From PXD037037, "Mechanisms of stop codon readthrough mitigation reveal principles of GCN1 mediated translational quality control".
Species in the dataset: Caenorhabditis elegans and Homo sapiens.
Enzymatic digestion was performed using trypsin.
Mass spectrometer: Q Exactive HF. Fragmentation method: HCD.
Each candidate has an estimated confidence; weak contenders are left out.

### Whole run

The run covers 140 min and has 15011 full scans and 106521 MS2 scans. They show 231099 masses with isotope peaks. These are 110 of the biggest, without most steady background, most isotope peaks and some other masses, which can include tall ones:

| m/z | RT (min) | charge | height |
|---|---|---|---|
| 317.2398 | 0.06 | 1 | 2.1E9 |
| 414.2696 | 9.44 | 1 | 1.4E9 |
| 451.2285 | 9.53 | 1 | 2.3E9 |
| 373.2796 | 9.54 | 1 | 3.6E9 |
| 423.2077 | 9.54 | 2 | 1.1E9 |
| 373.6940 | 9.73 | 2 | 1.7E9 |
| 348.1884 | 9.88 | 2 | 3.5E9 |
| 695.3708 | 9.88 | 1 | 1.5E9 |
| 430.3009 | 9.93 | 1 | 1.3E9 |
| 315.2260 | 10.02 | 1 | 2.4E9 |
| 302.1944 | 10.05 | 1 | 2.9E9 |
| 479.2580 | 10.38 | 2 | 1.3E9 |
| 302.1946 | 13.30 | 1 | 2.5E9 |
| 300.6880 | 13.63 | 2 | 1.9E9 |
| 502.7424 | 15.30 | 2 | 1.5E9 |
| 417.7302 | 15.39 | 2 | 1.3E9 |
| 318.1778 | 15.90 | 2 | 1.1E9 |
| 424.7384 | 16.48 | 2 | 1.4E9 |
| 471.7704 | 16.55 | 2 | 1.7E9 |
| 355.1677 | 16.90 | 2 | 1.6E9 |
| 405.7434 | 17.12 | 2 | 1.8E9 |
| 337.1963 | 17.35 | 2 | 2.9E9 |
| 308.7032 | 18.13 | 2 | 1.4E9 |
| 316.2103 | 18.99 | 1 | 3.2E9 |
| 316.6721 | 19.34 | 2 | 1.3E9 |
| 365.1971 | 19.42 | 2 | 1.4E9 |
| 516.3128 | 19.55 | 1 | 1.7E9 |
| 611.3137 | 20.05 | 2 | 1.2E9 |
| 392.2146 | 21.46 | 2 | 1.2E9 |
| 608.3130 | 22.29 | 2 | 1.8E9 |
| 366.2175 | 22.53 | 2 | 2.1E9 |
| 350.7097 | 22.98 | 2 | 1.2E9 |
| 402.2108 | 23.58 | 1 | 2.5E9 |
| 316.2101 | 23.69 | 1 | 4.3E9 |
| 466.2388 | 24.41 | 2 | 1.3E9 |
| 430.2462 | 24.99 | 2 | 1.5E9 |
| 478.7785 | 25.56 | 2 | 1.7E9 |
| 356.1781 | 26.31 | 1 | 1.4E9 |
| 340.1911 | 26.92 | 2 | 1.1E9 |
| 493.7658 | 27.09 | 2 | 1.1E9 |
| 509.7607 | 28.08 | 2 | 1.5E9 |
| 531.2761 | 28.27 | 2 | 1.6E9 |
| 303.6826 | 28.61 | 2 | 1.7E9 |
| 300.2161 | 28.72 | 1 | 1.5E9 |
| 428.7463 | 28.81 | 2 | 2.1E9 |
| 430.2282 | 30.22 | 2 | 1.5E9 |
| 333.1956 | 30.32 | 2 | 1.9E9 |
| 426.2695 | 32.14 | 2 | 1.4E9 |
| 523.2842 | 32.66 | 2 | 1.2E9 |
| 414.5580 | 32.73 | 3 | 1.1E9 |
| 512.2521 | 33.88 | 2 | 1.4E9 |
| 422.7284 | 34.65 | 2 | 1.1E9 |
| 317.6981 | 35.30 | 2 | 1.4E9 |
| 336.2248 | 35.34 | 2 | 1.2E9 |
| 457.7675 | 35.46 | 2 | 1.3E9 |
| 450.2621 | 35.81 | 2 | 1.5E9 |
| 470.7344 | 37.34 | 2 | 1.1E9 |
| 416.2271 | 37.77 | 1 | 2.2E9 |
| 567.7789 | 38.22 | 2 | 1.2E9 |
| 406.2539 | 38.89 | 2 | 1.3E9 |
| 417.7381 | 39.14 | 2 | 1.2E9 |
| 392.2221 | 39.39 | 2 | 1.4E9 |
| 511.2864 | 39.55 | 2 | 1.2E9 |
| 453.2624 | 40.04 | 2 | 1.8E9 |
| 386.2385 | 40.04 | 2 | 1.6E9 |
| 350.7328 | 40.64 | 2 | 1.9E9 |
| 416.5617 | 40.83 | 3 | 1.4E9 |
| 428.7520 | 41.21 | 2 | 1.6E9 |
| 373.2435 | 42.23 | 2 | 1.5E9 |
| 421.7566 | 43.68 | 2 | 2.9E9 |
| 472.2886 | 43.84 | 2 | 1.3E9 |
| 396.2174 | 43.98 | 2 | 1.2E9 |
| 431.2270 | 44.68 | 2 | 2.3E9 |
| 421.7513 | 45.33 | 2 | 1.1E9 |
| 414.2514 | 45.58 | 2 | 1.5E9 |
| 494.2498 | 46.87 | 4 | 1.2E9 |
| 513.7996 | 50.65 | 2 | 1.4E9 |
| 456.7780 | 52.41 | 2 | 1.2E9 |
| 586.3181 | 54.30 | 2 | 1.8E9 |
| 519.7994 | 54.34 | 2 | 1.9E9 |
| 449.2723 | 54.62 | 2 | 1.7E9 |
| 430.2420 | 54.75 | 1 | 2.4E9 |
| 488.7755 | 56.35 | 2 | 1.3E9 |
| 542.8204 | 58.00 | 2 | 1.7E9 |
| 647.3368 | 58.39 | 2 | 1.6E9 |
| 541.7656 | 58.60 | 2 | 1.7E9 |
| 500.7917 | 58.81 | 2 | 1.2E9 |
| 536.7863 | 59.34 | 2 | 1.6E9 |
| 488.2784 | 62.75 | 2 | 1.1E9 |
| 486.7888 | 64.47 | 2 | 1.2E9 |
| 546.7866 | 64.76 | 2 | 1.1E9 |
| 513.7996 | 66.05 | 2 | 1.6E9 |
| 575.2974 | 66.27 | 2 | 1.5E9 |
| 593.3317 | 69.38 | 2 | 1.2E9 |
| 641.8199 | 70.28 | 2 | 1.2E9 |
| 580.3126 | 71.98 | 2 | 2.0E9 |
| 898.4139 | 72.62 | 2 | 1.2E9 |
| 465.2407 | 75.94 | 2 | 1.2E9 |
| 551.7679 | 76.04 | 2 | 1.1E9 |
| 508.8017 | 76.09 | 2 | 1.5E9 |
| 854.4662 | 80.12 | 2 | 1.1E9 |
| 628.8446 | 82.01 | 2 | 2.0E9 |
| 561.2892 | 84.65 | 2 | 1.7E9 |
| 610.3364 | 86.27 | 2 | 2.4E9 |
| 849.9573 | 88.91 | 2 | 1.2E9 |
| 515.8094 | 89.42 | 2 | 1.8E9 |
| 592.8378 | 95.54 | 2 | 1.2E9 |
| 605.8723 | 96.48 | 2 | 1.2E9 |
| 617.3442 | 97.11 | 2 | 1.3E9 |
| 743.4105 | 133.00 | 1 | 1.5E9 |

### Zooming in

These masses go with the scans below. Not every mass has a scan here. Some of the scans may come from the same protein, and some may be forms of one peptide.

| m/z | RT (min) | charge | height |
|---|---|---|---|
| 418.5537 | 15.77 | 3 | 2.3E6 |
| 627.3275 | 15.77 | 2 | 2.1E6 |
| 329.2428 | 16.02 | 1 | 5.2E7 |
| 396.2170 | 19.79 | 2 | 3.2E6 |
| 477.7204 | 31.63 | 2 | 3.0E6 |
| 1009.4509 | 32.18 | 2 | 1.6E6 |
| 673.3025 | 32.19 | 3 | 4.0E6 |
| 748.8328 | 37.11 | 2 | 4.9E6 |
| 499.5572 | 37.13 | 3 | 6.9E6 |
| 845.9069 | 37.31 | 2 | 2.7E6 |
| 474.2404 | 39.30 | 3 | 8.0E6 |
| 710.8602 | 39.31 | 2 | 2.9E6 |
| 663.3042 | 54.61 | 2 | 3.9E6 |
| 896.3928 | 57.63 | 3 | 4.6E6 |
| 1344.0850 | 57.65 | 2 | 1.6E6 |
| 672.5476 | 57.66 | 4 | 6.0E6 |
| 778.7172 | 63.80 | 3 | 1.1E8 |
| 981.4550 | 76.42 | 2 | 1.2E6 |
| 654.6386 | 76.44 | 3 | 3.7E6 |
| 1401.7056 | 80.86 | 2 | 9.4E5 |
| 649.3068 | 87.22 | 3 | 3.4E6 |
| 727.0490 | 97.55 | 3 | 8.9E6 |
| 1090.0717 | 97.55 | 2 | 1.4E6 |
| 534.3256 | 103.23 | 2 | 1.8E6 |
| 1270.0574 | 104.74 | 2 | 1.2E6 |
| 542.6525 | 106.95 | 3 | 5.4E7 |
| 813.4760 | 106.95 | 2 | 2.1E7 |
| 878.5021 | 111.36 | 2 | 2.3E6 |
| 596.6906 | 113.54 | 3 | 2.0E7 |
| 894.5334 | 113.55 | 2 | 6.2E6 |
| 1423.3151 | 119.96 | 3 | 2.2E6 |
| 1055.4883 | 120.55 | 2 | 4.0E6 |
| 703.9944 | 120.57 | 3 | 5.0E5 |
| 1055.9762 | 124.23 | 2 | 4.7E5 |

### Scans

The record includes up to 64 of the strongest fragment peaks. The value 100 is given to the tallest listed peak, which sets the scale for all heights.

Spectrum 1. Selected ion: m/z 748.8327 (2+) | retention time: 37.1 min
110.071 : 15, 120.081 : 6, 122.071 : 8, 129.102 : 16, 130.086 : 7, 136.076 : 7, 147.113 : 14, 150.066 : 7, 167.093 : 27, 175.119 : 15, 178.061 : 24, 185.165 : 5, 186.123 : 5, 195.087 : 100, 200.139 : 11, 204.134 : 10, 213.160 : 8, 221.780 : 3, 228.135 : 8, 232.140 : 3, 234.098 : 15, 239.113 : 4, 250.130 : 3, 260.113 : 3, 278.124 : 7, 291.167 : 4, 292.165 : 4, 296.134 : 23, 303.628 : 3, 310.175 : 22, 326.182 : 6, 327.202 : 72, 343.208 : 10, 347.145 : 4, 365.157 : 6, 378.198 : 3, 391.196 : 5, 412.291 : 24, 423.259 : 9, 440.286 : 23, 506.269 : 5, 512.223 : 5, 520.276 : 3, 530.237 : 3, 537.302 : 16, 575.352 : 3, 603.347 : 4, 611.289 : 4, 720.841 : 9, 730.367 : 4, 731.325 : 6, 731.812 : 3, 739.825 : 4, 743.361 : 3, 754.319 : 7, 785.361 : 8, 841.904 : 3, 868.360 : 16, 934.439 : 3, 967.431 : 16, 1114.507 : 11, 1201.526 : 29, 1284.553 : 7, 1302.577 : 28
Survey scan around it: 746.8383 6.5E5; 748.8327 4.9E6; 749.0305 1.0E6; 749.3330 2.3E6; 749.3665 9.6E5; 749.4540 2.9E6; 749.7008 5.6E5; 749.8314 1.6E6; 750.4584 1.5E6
Identified fragments: 195.087 b2, 1201.526 y10, 1302.577 y11, 167.093 a2, 296.134 b3, 868.360 y7, 967.431 y8, 110.071 H immonium, 175.119 y1, 1114.507 y9, 343.208 y3, 278.124 b3-18, 1284.553 y11-18, 136.076 Y immonium, 365.157 b4-18, 120.081 F immonium, 326.182 y3-17, 512.223 b5-18, 506.269 y4, 611.289 b6-18, 739.825 prec-18^2, 239.113 internal HT, 530.237 b5
Proposed peptide: GHTSFVN(deam)SC(cam)YPAR
How sure: 85%
Alternative assignments: none close

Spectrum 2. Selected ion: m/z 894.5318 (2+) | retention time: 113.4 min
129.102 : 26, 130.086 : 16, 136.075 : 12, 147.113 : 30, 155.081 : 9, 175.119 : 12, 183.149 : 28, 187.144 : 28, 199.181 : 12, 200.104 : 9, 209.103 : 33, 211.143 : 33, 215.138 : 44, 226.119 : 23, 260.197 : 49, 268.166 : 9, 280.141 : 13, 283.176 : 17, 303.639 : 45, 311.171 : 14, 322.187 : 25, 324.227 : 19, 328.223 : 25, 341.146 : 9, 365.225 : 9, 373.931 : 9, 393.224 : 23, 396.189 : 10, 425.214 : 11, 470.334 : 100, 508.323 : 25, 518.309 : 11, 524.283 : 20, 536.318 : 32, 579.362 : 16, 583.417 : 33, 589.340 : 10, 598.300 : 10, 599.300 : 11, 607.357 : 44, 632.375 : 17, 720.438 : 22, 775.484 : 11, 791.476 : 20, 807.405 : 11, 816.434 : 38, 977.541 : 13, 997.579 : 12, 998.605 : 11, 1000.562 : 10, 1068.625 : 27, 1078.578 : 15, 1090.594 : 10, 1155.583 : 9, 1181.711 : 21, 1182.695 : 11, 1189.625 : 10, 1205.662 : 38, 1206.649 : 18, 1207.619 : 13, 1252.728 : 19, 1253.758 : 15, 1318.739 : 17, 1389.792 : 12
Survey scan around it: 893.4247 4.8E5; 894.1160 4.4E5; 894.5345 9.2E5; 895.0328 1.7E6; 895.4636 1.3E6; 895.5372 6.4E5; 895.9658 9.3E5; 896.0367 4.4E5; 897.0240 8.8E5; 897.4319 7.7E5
Identified fragments: 470.334 y4, 260.197 y2, 215.138 b2, 607.357 b6, 1205.662 b12, 583.417 y5, 211.143 internal LP, 209.103 internal AH, 536.318 b5, 147.113 y1, 183.149 internal LP-28, 187.144 a2, 1068.625 y10, 129.102 y1-18, 508.323 a5, 328.223 b3, 322.187 internal LAH, 393.224 internal LAHA, 720.438 b7, 1181.711 y11, 791.476 b8, 324.227 internal LPI, 1318.739 b13, 579.362 a6, 130.086 y1-17, 977.541 b10, 280.141 internal AHA, 518.309 b5-18, 589.340 b6-18
Proposed peptide: TLLAHAIAGELDLPILK
How sure: 99%
Alternative assignments: none close

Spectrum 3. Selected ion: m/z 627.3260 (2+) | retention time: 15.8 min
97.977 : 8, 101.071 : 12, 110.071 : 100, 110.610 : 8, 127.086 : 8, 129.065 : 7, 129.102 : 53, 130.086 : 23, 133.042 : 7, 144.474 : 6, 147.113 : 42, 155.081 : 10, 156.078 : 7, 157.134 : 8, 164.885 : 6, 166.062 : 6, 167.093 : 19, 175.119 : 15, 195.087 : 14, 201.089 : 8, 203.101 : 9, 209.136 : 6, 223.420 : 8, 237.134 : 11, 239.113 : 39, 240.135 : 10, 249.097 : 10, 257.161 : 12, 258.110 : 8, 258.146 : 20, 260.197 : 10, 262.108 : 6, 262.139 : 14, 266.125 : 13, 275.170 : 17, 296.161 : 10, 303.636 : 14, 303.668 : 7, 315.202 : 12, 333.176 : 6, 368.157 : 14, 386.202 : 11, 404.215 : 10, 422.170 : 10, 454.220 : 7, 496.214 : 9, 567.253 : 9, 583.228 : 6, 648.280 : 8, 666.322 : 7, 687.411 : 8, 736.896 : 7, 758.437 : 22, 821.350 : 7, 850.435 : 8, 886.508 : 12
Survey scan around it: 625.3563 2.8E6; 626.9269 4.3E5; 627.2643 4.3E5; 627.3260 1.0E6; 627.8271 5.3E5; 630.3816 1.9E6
Identified fragments: 110.071 H immonium, 129.102 y1-18, 147.113 y1, 130.086 y1-17, 758.437 y7, 258.146 y2-17, 275.170 y2, 368.157 b3, 266.125 internal HQ, 886.508 y8, 257.161 y2-18, 101.071 Q immonium, 386.202 y3-18, 404.215 y3, 567.253 b5, 203.101 a2, 496.214 b4, 258.110 internal EQ, 201.089 internal AE, 687.411 y6, 850.435 b8, 666.322 b6
Proposed peptide: TEHQAVLAEQK
How sure: 99%
Alternative assignments: none close

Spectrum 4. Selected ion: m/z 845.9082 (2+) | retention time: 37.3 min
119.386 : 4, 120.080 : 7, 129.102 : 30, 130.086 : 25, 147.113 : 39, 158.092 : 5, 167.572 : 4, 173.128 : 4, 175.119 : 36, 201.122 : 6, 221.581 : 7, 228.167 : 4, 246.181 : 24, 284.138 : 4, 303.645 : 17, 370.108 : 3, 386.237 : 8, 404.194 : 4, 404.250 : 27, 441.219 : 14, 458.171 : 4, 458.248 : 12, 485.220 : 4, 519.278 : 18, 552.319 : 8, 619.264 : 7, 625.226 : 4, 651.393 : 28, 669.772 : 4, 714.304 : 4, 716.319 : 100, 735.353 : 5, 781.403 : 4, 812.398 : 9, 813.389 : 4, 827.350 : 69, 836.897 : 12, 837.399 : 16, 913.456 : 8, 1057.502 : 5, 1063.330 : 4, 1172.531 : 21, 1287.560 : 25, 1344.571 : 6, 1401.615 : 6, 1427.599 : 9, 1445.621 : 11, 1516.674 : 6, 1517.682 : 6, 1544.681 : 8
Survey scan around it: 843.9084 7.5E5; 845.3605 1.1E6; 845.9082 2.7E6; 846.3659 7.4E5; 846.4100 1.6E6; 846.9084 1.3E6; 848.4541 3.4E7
Identified fragments: no ion series assigned
Proposed peptide: no reliable match

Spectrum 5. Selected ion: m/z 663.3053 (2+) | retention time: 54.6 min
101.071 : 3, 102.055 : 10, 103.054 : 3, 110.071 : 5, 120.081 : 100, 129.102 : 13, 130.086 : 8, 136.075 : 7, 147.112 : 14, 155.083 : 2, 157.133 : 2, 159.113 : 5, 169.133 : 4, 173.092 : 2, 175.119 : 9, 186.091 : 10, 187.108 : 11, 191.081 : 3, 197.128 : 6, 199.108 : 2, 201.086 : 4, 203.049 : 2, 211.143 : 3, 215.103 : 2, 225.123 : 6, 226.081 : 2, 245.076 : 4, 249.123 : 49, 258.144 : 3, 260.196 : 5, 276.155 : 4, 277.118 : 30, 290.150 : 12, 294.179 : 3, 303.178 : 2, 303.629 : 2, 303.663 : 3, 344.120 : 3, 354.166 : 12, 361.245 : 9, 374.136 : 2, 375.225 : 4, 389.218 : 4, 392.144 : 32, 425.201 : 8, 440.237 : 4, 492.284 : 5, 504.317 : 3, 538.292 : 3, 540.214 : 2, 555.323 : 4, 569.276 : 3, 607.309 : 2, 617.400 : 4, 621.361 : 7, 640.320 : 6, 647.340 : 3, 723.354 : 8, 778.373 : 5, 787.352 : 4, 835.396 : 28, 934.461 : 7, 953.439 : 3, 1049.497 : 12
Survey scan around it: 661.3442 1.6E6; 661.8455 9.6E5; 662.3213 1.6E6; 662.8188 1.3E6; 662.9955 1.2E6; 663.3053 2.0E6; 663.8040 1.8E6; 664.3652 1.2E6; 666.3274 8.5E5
Identified fragments: 120.081 F immonium, 249.123 a2, 392.144 b3, 277.118 b2, 835.396 y8, 147.112 y1, 129.102 y1-18, 1049.497 y10, 187.108 internal DV-28, 102.055 E immonium, 361.245 y3, 130.086 y1-17, 934.461 y9, 260.196 y2, 492.284 y4, 778.373 y7, 245.076 internal ED, 344.120 internal GGND, 374.136 b3-18, 607.309 y5, 215.103 internal DV
Proposed peptide: FEDVGGNDMTLK
How sure: 99%
Alternative assignments: none close

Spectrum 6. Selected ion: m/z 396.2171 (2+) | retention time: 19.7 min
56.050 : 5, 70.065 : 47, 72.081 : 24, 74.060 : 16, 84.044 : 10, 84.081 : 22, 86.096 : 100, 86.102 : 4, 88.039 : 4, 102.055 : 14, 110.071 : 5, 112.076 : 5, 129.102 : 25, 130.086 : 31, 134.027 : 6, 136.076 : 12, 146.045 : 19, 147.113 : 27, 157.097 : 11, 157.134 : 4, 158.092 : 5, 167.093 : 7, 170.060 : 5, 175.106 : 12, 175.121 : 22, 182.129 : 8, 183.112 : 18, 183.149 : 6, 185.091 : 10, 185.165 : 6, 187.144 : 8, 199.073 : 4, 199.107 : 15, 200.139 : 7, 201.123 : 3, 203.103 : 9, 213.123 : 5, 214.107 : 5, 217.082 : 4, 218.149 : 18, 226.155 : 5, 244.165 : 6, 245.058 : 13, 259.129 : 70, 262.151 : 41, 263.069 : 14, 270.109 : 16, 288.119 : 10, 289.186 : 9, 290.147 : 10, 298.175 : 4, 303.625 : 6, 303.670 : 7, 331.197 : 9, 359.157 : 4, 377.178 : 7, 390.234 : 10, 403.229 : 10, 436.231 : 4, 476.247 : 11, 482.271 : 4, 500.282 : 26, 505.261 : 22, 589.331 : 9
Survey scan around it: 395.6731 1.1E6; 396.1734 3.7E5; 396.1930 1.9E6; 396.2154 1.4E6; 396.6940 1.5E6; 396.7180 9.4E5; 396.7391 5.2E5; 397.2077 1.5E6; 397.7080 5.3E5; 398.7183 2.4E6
Identified fragments: 86.096 L/I immonium, 262.151 y2, 72.081 V immonium, 175.121 y1, 74.060 a1, 175.106 a2, 476.247 y4, 185.091 b2-18, 589.331 y5, 203.103 b2, 377.178 y3, 158.092 y1-17, 298.175 b3-18, 88.039 D immonium
Proposed peptide: TTLVDSR
How sure: 99%
Alternative assignments: none close

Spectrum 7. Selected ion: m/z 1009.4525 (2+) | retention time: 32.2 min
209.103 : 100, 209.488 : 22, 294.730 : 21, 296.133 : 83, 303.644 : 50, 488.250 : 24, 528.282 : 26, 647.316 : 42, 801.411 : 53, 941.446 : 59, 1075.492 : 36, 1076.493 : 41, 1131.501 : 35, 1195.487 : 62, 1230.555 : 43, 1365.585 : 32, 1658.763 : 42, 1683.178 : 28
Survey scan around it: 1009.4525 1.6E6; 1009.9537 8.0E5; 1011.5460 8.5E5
Identified fragments: 209.103 b2, 296.133 b3, 1195.487 y12, 1230.555 y13-64, 647.316 y6, 1658.763 y17-64, 1365.585 y14, 528.282 internal PM(ox)IAV
Proposed peptide: AHSPM(ox)IAVGSDDSSPNAM(ox)AK
How sure: 90%
Alternative assignments: none close

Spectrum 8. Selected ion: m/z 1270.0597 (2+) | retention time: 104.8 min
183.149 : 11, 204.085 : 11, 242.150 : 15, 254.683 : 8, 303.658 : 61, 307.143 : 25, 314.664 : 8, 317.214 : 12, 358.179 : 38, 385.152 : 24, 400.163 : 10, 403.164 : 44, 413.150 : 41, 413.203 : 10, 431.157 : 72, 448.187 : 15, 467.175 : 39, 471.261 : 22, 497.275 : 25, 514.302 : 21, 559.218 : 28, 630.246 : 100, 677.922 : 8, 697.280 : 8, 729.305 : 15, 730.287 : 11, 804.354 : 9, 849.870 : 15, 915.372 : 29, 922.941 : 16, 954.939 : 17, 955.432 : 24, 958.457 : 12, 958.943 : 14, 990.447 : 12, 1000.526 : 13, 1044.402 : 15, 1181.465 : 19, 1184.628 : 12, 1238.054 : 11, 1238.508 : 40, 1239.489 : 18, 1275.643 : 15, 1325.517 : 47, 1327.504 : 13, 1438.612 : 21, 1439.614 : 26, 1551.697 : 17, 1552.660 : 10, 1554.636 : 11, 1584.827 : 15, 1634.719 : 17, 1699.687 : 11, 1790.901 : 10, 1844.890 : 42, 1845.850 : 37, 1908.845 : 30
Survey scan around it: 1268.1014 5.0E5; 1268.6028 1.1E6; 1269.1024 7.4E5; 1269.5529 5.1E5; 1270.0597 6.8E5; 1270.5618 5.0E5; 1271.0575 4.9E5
Identified fragments: 630.246 y4, 1325.517 y11, 1238.508 y10, 467.175 y3, 915.372 y7, 559.218 b5-17, 1439.614 y12 iso1, 307.143 y2, 1438.612 y12, 1181.465 y9, 1551.697 y13, 729.305 y5, 1044.402 y8, 448.187 b4
Proposed peptide: C(cam)SSLQAPIMLLSGHEGEVYC(cam)C(cam)K
How sure: 90%
Alternative assignments: none close

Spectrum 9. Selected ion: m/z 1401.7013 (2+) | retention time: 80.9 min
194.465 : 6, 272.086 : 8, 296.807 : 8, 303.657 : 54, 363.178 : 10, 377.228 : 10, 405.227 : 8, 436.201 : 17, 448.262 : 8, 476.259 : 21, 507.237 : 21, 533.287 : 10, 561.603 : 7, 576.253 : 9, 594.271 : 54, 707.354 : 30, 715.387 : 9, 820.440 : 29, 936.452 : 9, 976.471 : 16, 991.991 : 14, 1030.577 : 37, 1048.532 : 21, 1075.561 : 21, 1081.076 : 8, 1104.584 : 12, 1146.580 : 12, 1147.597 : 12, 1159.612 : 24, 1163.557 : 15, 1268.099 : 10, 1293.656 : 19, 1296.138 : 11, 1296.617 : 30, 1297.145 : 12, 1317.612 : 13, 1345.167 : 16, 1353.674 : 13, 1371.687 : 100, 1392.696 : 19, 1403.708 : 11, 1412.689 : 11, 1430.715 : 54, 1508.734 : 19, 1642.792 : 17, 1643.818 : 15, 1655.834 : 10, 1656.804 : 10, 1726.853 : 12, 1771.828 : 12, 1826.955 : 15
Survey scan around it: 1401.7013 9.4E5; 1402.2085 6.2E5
Identified fragments: 1371.687 y13, 1430.715 b14, 594.271 y6, 1030.577 y10, 707.354 y7, 820.440 y8, 1159.612 y11, 507.237 y5, 1075.561 b11, 476.259 b5, 1508.734 y14, 1392.696 prec-17^2, 1293.656 b13, 436.201 y4, 1642.792 b16, 976.471 b10, 1353.674 y13-18, 1104.584 b21^2, 1771.828 b17, 1146.580 b12, 1726.853 y16, 1412.689 b14-18, 1296.138 y25^2, 363.178 internal PGHA, 377.228 a4, 533.287 b6, 1655.834 y15, 715.387 b8-18, 576.253 y6-18, 405.227 b4, 448.262 a5
Proposed peptide: LPGHAGSINEVAFHPDEPIIISASSDK picked at isotope +1
How sure: 99%
Alternative assignments: none close

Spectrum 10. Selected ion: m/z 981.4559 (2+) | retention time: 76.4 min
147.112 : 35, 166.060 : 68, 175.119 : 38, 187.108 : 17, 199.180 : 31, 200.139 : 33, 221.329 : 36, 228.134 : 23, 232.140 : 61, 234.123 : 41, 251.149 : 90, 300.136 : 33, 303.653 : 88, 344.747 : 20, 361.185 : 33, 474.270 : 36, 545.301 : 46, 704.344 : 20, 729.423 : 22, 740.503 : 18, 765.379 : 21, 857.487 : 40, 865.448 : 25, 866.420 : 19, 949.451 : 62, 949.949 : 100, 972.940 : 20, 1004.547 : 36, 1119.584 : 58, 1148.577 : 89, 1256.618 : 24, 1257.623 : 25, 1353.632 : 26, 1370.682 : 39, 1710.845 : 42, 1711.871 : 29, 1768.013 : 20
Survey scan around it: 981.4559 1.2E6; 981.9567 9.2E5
Identified fragments: 949.949 prec-64^2 iso1, 949.451 prec-64^2, 232.140 y2, 1119.584 y10, 545.301 y5, 857.487 y8, 1370.682 y12, 175.119 y1, 1004.547 y9, 474.270 y4, 361.185 y3, 1353.632 y12-17, 1257.623 y11 iso1, 1256.618 y11, 729.423 y7, 972.940 prec-17^2
Proposed peptide: SM(ox)DELNHDFQALALEGR
How sure: 99%
Alternative assignments: none close

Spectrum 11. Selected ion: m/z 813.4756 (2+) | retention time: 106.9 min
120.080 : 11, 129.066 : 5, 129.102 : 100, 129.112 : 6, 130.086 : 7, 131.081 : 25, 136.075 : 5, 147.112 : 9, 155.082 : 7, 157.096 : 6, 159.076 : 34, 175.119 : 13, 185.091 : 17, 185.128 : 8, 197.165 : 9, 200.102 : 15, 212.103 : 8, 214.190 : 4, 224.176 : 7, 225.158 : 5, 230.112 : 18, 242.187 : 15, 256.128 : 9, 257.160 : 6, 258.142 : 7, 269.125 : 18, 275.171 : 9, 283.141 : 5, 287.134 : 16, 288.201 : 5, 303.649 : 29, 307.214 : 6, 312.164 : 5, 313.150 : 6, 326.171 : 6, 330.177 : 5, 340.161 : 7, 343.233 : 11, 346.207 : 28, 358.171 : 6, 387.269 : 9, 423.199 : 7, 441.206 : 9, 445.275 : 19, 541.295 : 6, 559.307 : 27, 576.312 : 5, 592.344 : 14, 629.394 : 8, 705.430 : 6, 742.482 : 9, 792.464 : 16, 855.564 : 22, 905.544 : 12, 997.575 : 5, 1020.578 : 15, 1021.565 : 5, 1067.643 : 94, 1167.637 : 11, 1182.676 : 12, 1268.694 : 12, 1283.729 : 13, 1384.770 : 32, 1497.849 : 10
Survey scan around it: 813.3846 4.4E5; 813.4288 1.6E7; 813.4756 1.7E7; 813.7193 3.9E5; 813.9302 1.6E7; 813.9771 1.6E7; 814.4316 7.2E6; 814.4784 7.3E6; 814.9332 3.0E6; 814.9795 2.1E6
Identified fragments: 1067.643 y9, 1384.770 y12, 559.307 b5, 855.564 y7, 242.187 b2, 1283.729 y11, 175.119 y1, 1182.676 y10, 343.233 b3, 1497.849 y13, 742.482 y6, 387.269 y3, 629.394 y5, 224.176 b2-18, 129.112 R immonium, 541.295 b5-18, 326.171 internal PDL, 288.201 y2, 225.158 b2-17, 214.190 a2
Proposed peptide: KLTTDPDLILEVLR
How sure: 99%
Alternative assignments: none close
Probably mixed in: SAAGATFDLSLFVAQK/2 at m/z 813.43, with 147.112 y1, 159.076 b2, 230.112 b3, 275.171 y2, 287.134 b4, 346.207 y3, 358.171 b5, 445.275 y4, 592.344 y5, 705.430 y6, 792.464 y7, 905.544 y8, 1167.637 y10, 1268.694 y11

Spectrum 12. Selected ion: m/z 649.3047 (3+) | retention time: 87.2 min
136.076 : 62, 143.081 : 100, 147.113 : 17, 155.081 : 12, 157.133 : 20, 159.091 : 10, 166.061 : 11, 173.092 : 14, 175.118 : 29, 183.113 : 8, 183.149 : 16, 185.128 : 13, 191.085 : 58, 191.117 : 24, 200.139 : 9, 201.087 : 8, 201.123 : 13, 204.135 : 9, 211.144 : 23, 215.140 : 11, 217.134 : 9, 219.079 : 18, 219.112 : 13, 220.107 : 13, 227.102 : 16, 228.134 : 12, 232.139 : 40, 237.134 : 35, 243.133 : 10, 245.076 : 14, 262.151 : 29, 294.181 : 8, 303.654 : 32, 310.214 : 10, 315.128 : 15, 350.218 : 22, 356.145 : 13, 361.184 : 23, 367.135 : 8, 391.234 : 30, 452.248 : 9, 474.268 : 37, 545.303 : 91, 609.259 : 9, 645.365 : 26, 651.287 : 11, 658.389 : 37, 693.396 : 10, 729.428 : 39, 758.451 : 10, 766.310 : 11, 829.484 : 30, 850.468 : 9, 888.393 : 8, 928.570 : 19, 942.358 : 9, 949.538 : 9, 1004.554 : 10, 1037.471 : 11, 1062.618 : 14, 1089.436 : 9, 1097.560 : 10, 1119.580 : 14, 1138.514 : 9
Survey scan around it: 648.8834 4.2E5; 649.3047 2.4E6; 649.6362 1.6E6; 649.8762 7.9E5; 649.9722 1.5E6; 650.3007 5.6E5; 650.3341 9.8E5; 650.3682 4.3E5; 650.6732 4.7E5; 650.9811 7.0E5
Compared with scan 10, the neutral mass is about 16.00 Da lighter. Shared peaks include scan 10's y1, y2, y3, y4, y5, y7, y9 and y10.
Identified fragments: 545.303 y5, 191.085 a2, 232.139 y2, 729.428 y7, 474.268 y4, 658.389 y6, 175.118 y1, 361.184 y3, 219.079 b2, 1119.580 y10, 1004.554 y9, 942.358 b8, 1089.436 b9, 609.259 b10^2, 367.135 internal NHD
Proposed peptide: SMDELNHDFQALALEGR
How sure: 99%
Alternative assignments: none close
Probably mixed in: VHLVGIDIFTGK/2 at m/z 649.88, with 147.113 y1, 204.135 y2, 237.134 b2, 350.218 b3, 452.248 y4, 850.468 y8, 949.538 y9, 1062.618 y10

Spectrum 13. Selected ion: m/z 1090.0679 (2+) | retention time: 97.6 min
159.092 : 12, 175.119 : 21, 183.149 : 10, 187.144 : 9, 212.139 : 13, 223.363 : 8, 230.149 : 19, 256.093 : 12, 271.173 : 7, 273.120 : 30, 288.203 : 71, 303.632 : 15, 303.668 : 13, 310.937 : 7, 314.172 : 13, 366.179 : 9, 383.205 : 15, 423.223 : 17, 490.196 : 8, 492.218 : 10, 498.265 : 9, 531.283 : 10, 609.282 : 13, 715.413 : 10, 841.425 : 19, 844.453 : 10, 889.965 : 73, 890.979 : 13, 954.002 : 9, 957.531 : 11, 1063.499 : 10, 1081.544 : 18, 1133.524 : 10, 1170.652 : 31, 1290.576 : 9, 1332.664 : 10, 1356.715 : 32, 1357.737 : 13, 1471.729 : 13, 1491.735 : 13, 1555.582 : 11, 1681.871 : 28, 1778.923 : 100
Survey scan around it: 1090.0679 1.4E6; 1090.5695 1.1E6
Identified fragments: 1778.923 y17, 889.965 y17^2, 288.203 y2, 1356.715 y13, 1170.652 y11, 273.120 b3, 1681.871 y16, 175.119 y1, 230.149 internal TK, 841.425 y16^2, 1081.544 prec-17^2, 423.223 internal PPLD, 383.205 b4-18, 314.172 internal LEA, 1471.729 y14, 609.282 internal PPLDAD, 212.139 internal TK-18, 256.093 b3-17, 957.531 y9, 531.283 y5, 844.453 y8, 715.413 y7, 498.265 b5, 954.002 y18^2, 271.173 y2-17
Proposed peptide: NGTKPPLDADVNLEAIAGDLR
How sure: 99%
Alternative assignments: none close

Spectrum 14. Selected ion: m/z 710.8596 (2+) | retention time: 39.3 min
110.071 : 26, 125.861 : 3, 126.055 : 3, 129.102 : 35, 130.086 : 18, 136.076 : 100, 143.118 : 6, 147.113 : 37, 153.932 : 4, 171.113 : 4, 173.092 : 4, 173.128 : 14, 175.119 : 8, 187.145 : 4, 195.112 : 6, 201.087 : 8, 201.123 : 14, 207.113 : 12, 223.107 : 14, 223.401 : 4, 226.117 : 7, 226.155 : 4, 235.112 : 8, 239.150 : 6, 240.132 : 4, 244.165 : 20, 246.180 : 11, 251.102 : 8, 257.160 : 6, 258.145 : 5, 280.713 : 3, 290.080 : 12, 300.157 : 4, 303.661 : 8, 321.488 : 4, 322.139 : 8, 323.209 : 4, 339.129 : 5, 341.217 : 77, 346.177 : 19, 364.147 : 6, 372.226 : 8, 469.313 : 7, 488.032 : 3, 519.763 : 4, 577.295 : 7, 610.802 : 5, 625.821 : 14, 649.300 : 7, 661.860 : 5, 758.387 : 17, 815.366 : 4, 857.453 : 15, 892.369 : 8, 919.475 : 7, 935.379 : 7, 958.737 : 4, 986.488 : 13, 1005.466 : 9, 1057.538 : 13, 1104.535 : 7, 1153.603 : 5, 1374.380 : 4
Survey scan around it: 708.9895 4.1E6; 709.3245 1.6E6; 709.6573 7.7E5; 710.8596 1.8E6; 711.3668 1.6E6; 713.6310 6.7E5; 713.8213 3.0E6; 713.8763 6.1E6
Identified fragments: 136.076 Y immonium, 341.217 y3, 147.113 y1, 129.102 y1-18, 244.165 y2, 346.177 b3-18, 130.086 y1-17, 758.387 y6, 857.453 y7, 173.128 a2, 223.107 internal SY-28, 201.123 b2, 986.488 y8, 1057.538 y9, 290.080 internal C(cam)Q(deam), 251.102 internal SY, 201.087 internal AE, 322.139 internal SYA, 469.313 y4, 935.379 b8-17, 195.112 internal PP, 364.147 internal YAE, 258.145 internal Q(deam)K, 610.802 y10^2, 226.155 y2-18, 300.157 internal AEV, 323.209 y3-18, 173.092 internal AE-28
Proposed peptide: LSYAEVC(cam)Q(deam)KPPK
How sure: 99%
Alternative assignments: none close

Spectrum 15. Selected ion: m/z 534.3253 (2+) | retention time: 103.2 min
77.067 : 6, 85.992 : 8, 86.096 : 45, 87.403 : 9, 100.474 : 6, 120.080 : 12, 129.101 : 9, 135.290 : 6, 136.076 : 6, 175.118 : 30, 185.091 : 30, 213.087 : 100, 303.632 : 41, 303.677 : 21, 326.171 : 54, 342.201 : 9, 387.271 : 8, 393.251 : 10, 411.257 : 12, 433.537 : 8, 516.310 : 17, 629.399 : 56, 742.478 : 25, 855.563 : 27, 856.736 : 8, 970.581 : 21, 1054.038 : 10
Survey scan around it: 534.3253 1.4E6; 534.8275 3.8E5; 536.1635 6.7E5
Compared with scan 11, this peptide measures about 558.30 Da lighter. Recurring here: scan 11's y1, y3, y5, y6 and y7.
Identified fragments: 213.087 b2, 629.399 y5, 326.171 b3, 86.096 L/I immonium, 175.118 y1, 185.091 a2, 855.563 y7, 742.478 y6, 970.581 y8, 516.310 y4, 342.201 internal DLI, 387.271 y3
Proposed peptide: PDLILEVLR
How sure: 99%
Alternative assignments: none close

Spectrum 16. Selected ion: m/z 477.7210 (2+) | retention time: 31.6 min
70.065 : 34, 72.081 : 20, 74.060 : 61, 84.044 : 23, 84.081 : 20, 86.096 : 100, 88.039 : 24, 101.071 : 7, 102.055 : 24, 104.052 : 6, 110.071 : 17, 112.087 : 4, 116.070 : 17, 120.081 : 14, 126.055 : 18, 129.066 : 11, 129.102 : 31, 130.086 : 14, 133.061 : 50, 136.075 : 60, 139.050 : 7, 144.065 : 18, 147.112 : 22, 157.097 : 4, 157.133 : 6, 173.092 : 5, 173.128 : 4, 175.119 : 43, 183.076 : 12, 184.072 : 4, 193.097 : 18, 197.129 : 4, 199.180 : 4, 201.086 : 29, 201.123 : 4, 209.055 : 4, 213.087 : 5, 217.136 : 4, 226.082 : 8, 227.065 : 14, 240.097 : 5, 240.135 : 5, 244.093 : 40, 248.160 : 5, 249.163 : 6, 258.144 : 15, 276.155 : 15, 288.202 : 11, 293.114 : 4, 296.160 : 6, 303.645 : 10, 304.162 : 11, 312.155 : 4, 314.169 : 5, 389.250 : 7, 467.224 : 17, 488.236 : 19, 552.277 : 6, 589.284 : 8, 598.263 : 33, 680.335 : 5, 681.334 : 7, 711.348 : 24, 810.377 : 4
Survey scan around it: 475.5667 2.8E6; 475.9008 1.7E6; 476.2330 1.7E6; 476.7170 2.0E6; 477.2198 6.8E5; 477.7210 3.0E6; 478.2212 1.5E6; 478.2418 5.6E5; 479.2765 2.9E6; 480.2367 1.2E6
Identified fragments: 86.096 L/I immonium, 136.075 Y immonium, 175.119 y1, 244.093 b2, 598.263 y4, 102.055 E immonium, 88.039 a1, 711.348 y5, 84.044 E-18 immonium, 467.224 y3, 227.065 b2-17, 304.162 y2, 226.082 b2-18, 101.071 Q immonium, 104.052 M immonium, 112.087 R-17 immonium
Proposed peptide: DQIMYER
How sure: 99%
Alternative assignments: none close

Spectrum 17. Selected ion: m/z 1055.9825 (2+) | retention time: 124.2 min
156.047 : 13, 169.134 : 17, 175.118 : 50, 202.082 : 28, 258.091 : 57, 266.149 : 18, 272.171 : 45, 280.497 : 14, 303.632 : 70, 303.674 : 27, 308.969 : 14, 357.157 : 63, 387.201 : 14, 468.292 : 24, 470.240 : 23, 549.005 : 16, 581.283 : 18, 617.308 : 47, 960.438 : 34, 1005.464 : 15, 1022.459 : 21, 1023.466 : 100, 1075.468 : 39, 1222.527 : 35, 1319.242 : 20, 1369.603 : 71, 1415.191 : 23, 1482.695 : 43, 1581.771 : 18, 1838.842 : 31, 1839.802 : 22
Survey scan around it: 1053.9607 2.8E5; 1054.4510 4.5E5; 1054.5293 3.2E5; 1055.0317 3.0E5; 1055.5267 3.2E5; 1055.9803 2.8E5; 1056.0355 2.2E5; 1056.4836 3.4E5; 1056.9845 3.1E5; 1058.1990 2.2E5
Identified fragments: no ion series assigned
Proposed peptide: unidentified

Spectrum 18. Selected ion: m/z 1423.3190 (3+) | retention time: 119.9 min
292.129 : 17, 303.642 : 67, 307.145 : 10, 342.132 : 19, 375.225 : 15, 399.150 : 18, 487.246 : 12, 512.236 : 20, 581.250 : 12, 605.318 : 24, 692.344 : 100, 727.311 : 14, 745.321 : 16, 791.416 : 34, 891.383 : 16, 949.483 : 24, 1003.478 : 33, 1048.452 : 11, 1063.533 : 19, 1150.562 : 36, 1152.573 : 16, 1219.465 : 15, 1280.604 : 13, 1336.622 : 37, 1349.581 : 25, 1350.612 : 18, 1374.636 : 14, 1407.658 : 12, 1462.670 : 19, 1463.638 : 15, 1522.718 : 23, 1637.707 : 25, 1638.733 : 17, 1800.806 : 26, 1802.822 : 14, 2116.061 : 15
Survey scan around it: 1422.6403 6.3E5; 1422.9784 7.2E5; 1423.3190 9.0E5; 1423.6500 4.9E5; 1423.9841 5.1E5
Identified fragments: 692.344 y6, 1336.622 y13, 1150.562 y11, 791.416 y7, 1800.806 y17, 1349.581 b13, 605.318 y5, 949.483 y9, 1522.718 y15, 1462.670 b14, 1063.533 y10, 342.132 internal PED, 399.150 internal GPED, 292.129 internal YQ, 1219.465 b12-17, 375.225 y3, 727.311 b7-18, 487.246 b5, 1048.452 b10
Proposed peptide: NTTGIEESTDGMILGPEDLSYQIYDVSGESNSAVSTEDLK picked at isotope +3
How sure: 85%
Alternative assignments: none close

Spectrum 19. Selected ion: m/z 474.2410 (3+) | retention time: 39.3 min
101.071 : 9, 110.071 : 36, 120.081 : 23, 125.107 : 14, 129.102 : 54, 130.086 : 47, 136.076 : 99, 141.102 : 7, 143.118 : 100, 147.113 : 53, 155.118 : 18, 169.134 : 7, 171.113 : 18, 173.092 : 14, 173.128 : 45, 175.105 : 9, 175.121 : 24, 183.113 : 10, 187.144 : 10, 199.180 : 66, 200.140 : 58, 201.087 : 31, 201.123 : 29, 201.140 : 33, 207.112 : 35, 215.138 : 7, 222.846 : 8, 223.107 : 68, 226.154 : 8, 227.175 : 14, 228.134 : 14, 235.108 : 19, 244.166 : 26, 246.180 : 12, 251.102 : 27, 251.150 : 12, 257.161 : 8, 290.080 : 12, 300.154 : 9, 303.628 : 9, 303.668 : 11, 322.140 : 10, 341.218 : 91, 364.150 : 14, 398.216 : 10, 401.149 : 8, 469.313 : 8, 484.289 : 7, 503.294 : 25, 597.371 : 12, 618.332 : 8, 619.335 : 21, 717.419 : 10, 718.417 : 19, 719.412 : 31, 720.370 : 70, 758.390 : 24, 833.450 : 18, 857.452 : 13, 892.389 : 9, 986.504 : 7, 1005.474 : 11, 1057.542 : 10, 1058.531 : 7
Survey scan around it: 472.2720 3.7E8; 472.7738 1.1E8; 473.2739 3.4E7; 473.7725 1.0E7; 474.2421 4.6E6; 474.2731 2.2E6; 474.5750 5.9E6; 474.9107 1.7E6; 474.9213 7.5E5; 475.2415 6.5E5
Same neutral mass as scan 14, in a different charge state and at about the same time. Shared peaks include scan 14's y1, y2, y3, y4, y6, y7, y8 and y9.
Identified fragments: 136.076 Y immonium, 341.218 y3, 129.102 y1-18, 147.113 y1, 130.086 y1-17, 173.128 a2, 201.123 b2, 244.166 y2, 758.390 y6, 171.113 y3^2, 364.150 internal YAE, 857.452 y7, 1057.542 y9, 183.113 b2-18, 322.140 internal SYA, 300.154 internal AEV, 469.313 y4, 226.154 y2-18, 986.504 y8
Proposed peptide: LSYAEVC(cam)Q(deam)KPPK
How sure: 98%
Alternative assignments: none close

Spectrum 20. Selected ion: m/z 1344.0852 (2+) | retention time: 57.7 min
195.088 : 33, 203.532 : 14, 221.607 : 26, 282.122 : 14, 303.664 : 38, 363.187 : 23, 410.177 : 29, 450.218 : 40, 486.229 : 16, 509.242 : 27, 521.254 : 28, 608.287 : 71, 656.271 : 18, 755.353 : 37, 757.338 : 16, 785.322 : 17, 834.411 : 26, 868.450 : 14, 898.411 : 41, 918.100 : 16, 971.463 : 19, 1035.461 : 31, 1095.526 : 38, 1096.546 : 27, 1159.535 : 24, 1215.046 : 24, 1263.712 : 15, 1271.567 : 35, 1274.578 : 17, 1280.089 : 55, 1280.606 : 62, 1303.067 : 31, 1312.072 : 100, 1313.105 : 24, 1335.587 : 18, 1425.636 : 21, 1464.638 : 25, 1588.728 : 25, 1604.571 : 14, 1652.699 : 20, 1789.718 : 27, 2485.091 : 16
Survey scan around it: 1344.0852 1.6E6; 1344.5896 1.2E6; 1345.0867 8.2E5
Identified fragments: 608.287 y6, 898.411 b9, 450.218 y4, 1095.526 y11-64, 755.353 y7, 195.088 b2, 1035.461 b10, 410.177 b5, 521.254 y5, 509.242 b6, 834.411 b9-64, 1464.638 b14-64, 1159.535 y11, 363.187 y3, 1425.636 y14-64, 1652.699 y15, 971.463 b10-64, 656.271 b7, 1335.587 prec-17^2, 785.322 b8, 1274.578 y12, 868.450 y8, 282.122 b3
Proposed peptide: GHSGAVM(ox)ELHYNTDGSM(ox)LFSASTDK
How sure: 99%
Alternative assignments: none close

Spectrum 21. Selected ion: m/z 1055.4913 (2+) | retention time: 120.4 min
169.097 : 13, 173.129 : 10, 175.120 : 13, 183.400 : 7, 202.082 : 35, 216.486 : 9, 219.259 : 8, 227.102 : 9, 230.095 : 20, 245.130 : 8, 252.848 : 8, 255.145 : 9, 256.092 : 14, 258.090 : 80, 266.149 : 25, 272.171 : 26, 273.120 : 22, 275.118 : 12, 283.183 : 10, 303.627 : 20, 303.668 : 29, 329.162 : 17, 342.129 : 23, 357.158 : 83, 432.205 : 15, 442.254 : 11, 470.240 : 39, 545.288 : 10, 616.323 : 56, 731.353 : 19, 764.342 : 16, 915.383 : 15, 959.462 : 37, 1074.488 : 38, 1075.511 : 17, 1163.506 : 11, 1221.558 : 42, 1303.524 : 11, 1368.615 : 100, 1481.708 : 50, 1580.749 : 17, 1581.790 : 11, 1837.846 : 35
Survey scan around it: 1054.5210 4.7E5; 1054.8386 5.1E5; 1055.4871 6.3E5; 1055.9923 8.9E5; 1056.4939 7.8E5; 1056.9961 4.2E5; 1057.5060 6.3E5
Identified fragments: 1368.615 y11, 357.158 internal PC(cam)V, 258.090 internal PC(cam), 616.323 y5, 1481.708 y12, 1221.558 y10, 470.240 internal PC(cam)VI, 1074.488 y9, 959.462 y8, 202.082 b2, 1837.846 y15, 272.171 y2, 273.120 b3, 230.095 internal PC(cam)-28, 731.353 y6, 1580.749 y13, 432.205 y3, 256.092 b3-17, 169.097 internal AP, 175.120 y1, 545.288 y4, 255.145 y2-17
Proposed peptide: NSAPC(cam)VIFFDEVDALC(cam)PR
How sure: 99%
Alternative assignments: none close

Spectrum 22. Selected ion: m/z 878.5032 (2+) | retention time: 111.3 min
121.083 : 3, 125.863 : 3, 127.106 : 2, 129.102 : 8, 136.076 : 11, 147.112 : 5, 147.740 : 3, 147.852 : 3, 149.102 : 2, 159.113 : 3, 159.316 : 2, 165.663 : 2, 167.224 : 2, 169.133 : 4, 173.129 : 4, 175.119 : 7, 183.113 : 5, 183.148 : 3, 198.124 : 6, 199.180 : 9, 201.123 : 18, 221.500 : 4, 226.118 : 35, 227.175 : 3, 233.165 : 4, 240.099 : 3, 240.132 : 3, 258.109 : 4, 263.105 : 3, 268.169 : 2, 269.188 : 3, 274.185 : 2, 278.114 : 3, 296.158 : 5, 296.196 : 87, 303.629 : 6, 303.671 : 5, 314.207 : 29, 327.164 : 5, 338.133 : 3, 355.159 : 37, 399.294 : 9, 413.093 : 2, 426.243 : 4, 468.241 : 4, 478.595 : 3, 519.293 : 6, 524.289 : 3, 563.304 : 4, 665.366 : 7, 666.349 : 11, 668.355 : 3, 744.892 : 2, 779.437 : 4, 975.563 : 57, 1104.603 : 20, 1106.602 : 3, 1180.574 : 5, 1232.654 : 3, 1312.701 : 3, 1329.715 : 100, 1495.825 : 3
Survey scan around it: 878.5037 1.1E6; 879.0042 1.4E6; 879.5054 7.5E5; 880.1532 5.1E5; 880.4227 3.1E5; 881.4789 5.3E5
Identified fragments: 1329.715 y12, 296.196 b3-18, 975.563 y9, 355.159 internal PQE, 226.118 internal PQ, 314.207 b3, 1104.603 y10, 201.123 b2, 666.349 y6, 199.180 internal II-28, 175.119 y1, 665.366 y12^2, 198.124 internal PQ-28, 519.293 y5, 183.113 b2-18, 173.129 a2, 258.109 internal QE, 779.437 y7, 468.241 internal IPQE, 1312.701 y12-17, 1232.654 y11, 227.175 internal II, 240.099 internal QE-18, 274.185 y2
Proposed peptide: LSIIPQEPVLFSGTVR
How sure: 99%
Alternative assignments: none close

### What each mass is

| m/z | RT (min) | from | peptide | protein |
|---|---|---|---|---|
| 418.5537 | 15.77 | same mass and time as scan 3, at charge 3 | TEHQAVLAEQK | ABCC5 |
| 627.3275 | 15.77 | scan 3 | TEHQAVLAEQK | ABCC5 |
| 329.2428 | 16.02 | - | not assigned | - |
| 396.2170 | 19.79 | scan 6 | TTLVDSR | SEH1L |
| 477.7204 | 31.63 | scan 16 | DQIMYER | NVL |
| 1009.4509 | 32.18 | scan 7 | AHSPM(ox)IAVGSDDSSPNAM(ox)AK | SEH1L |
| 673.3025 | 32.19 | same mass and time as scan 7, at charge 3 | AHSPM(ox)IAVGSDDSSPNAM(ox)AK | SEH1L |
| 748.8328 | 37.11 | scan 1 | GHTSFVN(deam)SC(cam)YPAR | SNRNP40 |
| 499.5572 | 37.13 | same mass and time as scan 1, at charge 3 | GHTSFVN(deam)SC(cam)YPAR | SNRNP40 |
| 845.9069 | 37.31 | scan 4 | not assigned | - |
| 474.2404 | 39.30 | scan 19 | LSYAEVC(cam)Q(deam)KPPK | LARP4 |
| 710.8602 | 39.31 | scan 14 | LSYAEVC(cam)Q(deam)KPPK | LARP4 |
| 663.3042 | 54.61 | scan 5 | FEDVGGNDMTLK | NVL |
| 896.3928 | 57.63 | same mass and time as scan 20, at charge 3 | GHSGAVM(ox)ELHYNTDGSM(ox)LFSASTDK | SNRNP40 |
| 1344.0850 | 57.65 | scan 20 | GHSGAVM(ox)ELHYNTDGSM(ox)LFSASTDK | SNRNP40 |
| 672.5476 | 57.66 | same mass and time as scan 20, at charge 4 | GHSGAVM(ox)ELHYNTDGSM(ox)LFSASTDK | SNRNP40 |
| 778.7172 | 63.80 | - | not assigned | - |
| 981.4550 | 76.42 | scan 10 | SM(ox)DELNHDFQALALEGR | PUM1 |
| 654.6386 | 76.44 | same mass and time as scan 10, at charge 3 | SM(ox)DELNHDFQALALEGR | PUM1 |
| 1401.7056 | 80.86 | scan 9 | LPGHAGSINEVAFHPDEPIIISASSDK picked at isotope +1 | SNRNP40 |
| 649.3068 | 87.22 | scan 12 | SMDELNHDFQALALEGR | PUM1 |
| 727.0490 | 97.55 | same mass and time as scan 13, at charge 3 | NGTKPPLDADVNLEAIAGDLR | NVL |
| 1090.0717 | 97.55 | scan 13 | NGTKPPLDADVNLEAIAGDLR | NVL |
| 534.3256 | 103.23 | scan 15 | PDLILEVLR | LARP4 |
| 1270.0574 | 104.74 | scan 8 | C(cam)SSLQAPIMLLSGHEGEVYC(cam)C(cam)K | SNRNP40 |
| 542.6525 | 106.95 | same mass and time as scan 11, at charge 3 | KLTTDPDLILEVLR | LARP4 |
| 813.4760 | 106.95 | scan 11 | KLTTDPDLILEVLR | LARP4 |
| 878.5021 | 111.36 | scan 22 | LSIIPQEPVLFSGTVR | ABCC5 |
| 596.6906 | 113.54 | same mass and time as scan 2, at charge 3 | TLLAHAIAGELDLPILK | NVL |
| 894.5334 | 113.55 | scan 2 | TLLAHAIAGELDLPILK | NVL |
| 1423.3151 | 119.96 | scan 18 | NTTGIEESTDGMILGPEDLSYQIYDVSGESNSAVSTEDLK picked at isotope +3 | LARP4 |
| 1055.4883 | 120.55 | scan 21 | NSAPC(cam)VIFFDEVDALC(cam)PR | NVL |
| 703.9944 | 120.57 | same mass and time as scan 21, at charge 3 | NSAPC(cam)VIFFDEVDALC(cam)PR | NVL |
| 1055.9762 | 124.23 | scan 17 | not assigned | - |

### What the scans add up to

- Scans 1, 8, 9 and 20: 4 peptides of U5 small nuclear ribonucleoprotein 40 kDa protein (SNRNP40, Q96DI7, Homo sapiens). These scans cover residues 52-73, 107-131, 149-161 and 323-349 of its 357 residues.
- Scans 2, 5, 13, 16 and 21: 5 peptides of Nuclear valosin-containing protein-like (NVL, O15381, Homo sapiens). These scans cover residues 264-275, 312-328, 672-689, 764-784 and 843-849 of its 856 residues.
- Scans 3 and 22: 2 peptides of ATP-binding cassette sub-family C member 5 (ABCC5, O15440, Homo sapiens). These scans cover residues 536-546 and 1270-1285 of its 1437 residues.
- Scans 6 and 7: 2 peptides of Nucleoporin SEH1 (SEH1L, Q96EE3, Homo sapiens). These scans cover residues 107-113 and 177-196 of its 360 residues.
- Scans 11, 14, 15, 18 and 19: 4 peptides of La-related protein 4 (LARP4, Q71RC2, Homo sapiens). These scans cover residues 81-120, 165-178 and 617-628 of its 724 residues.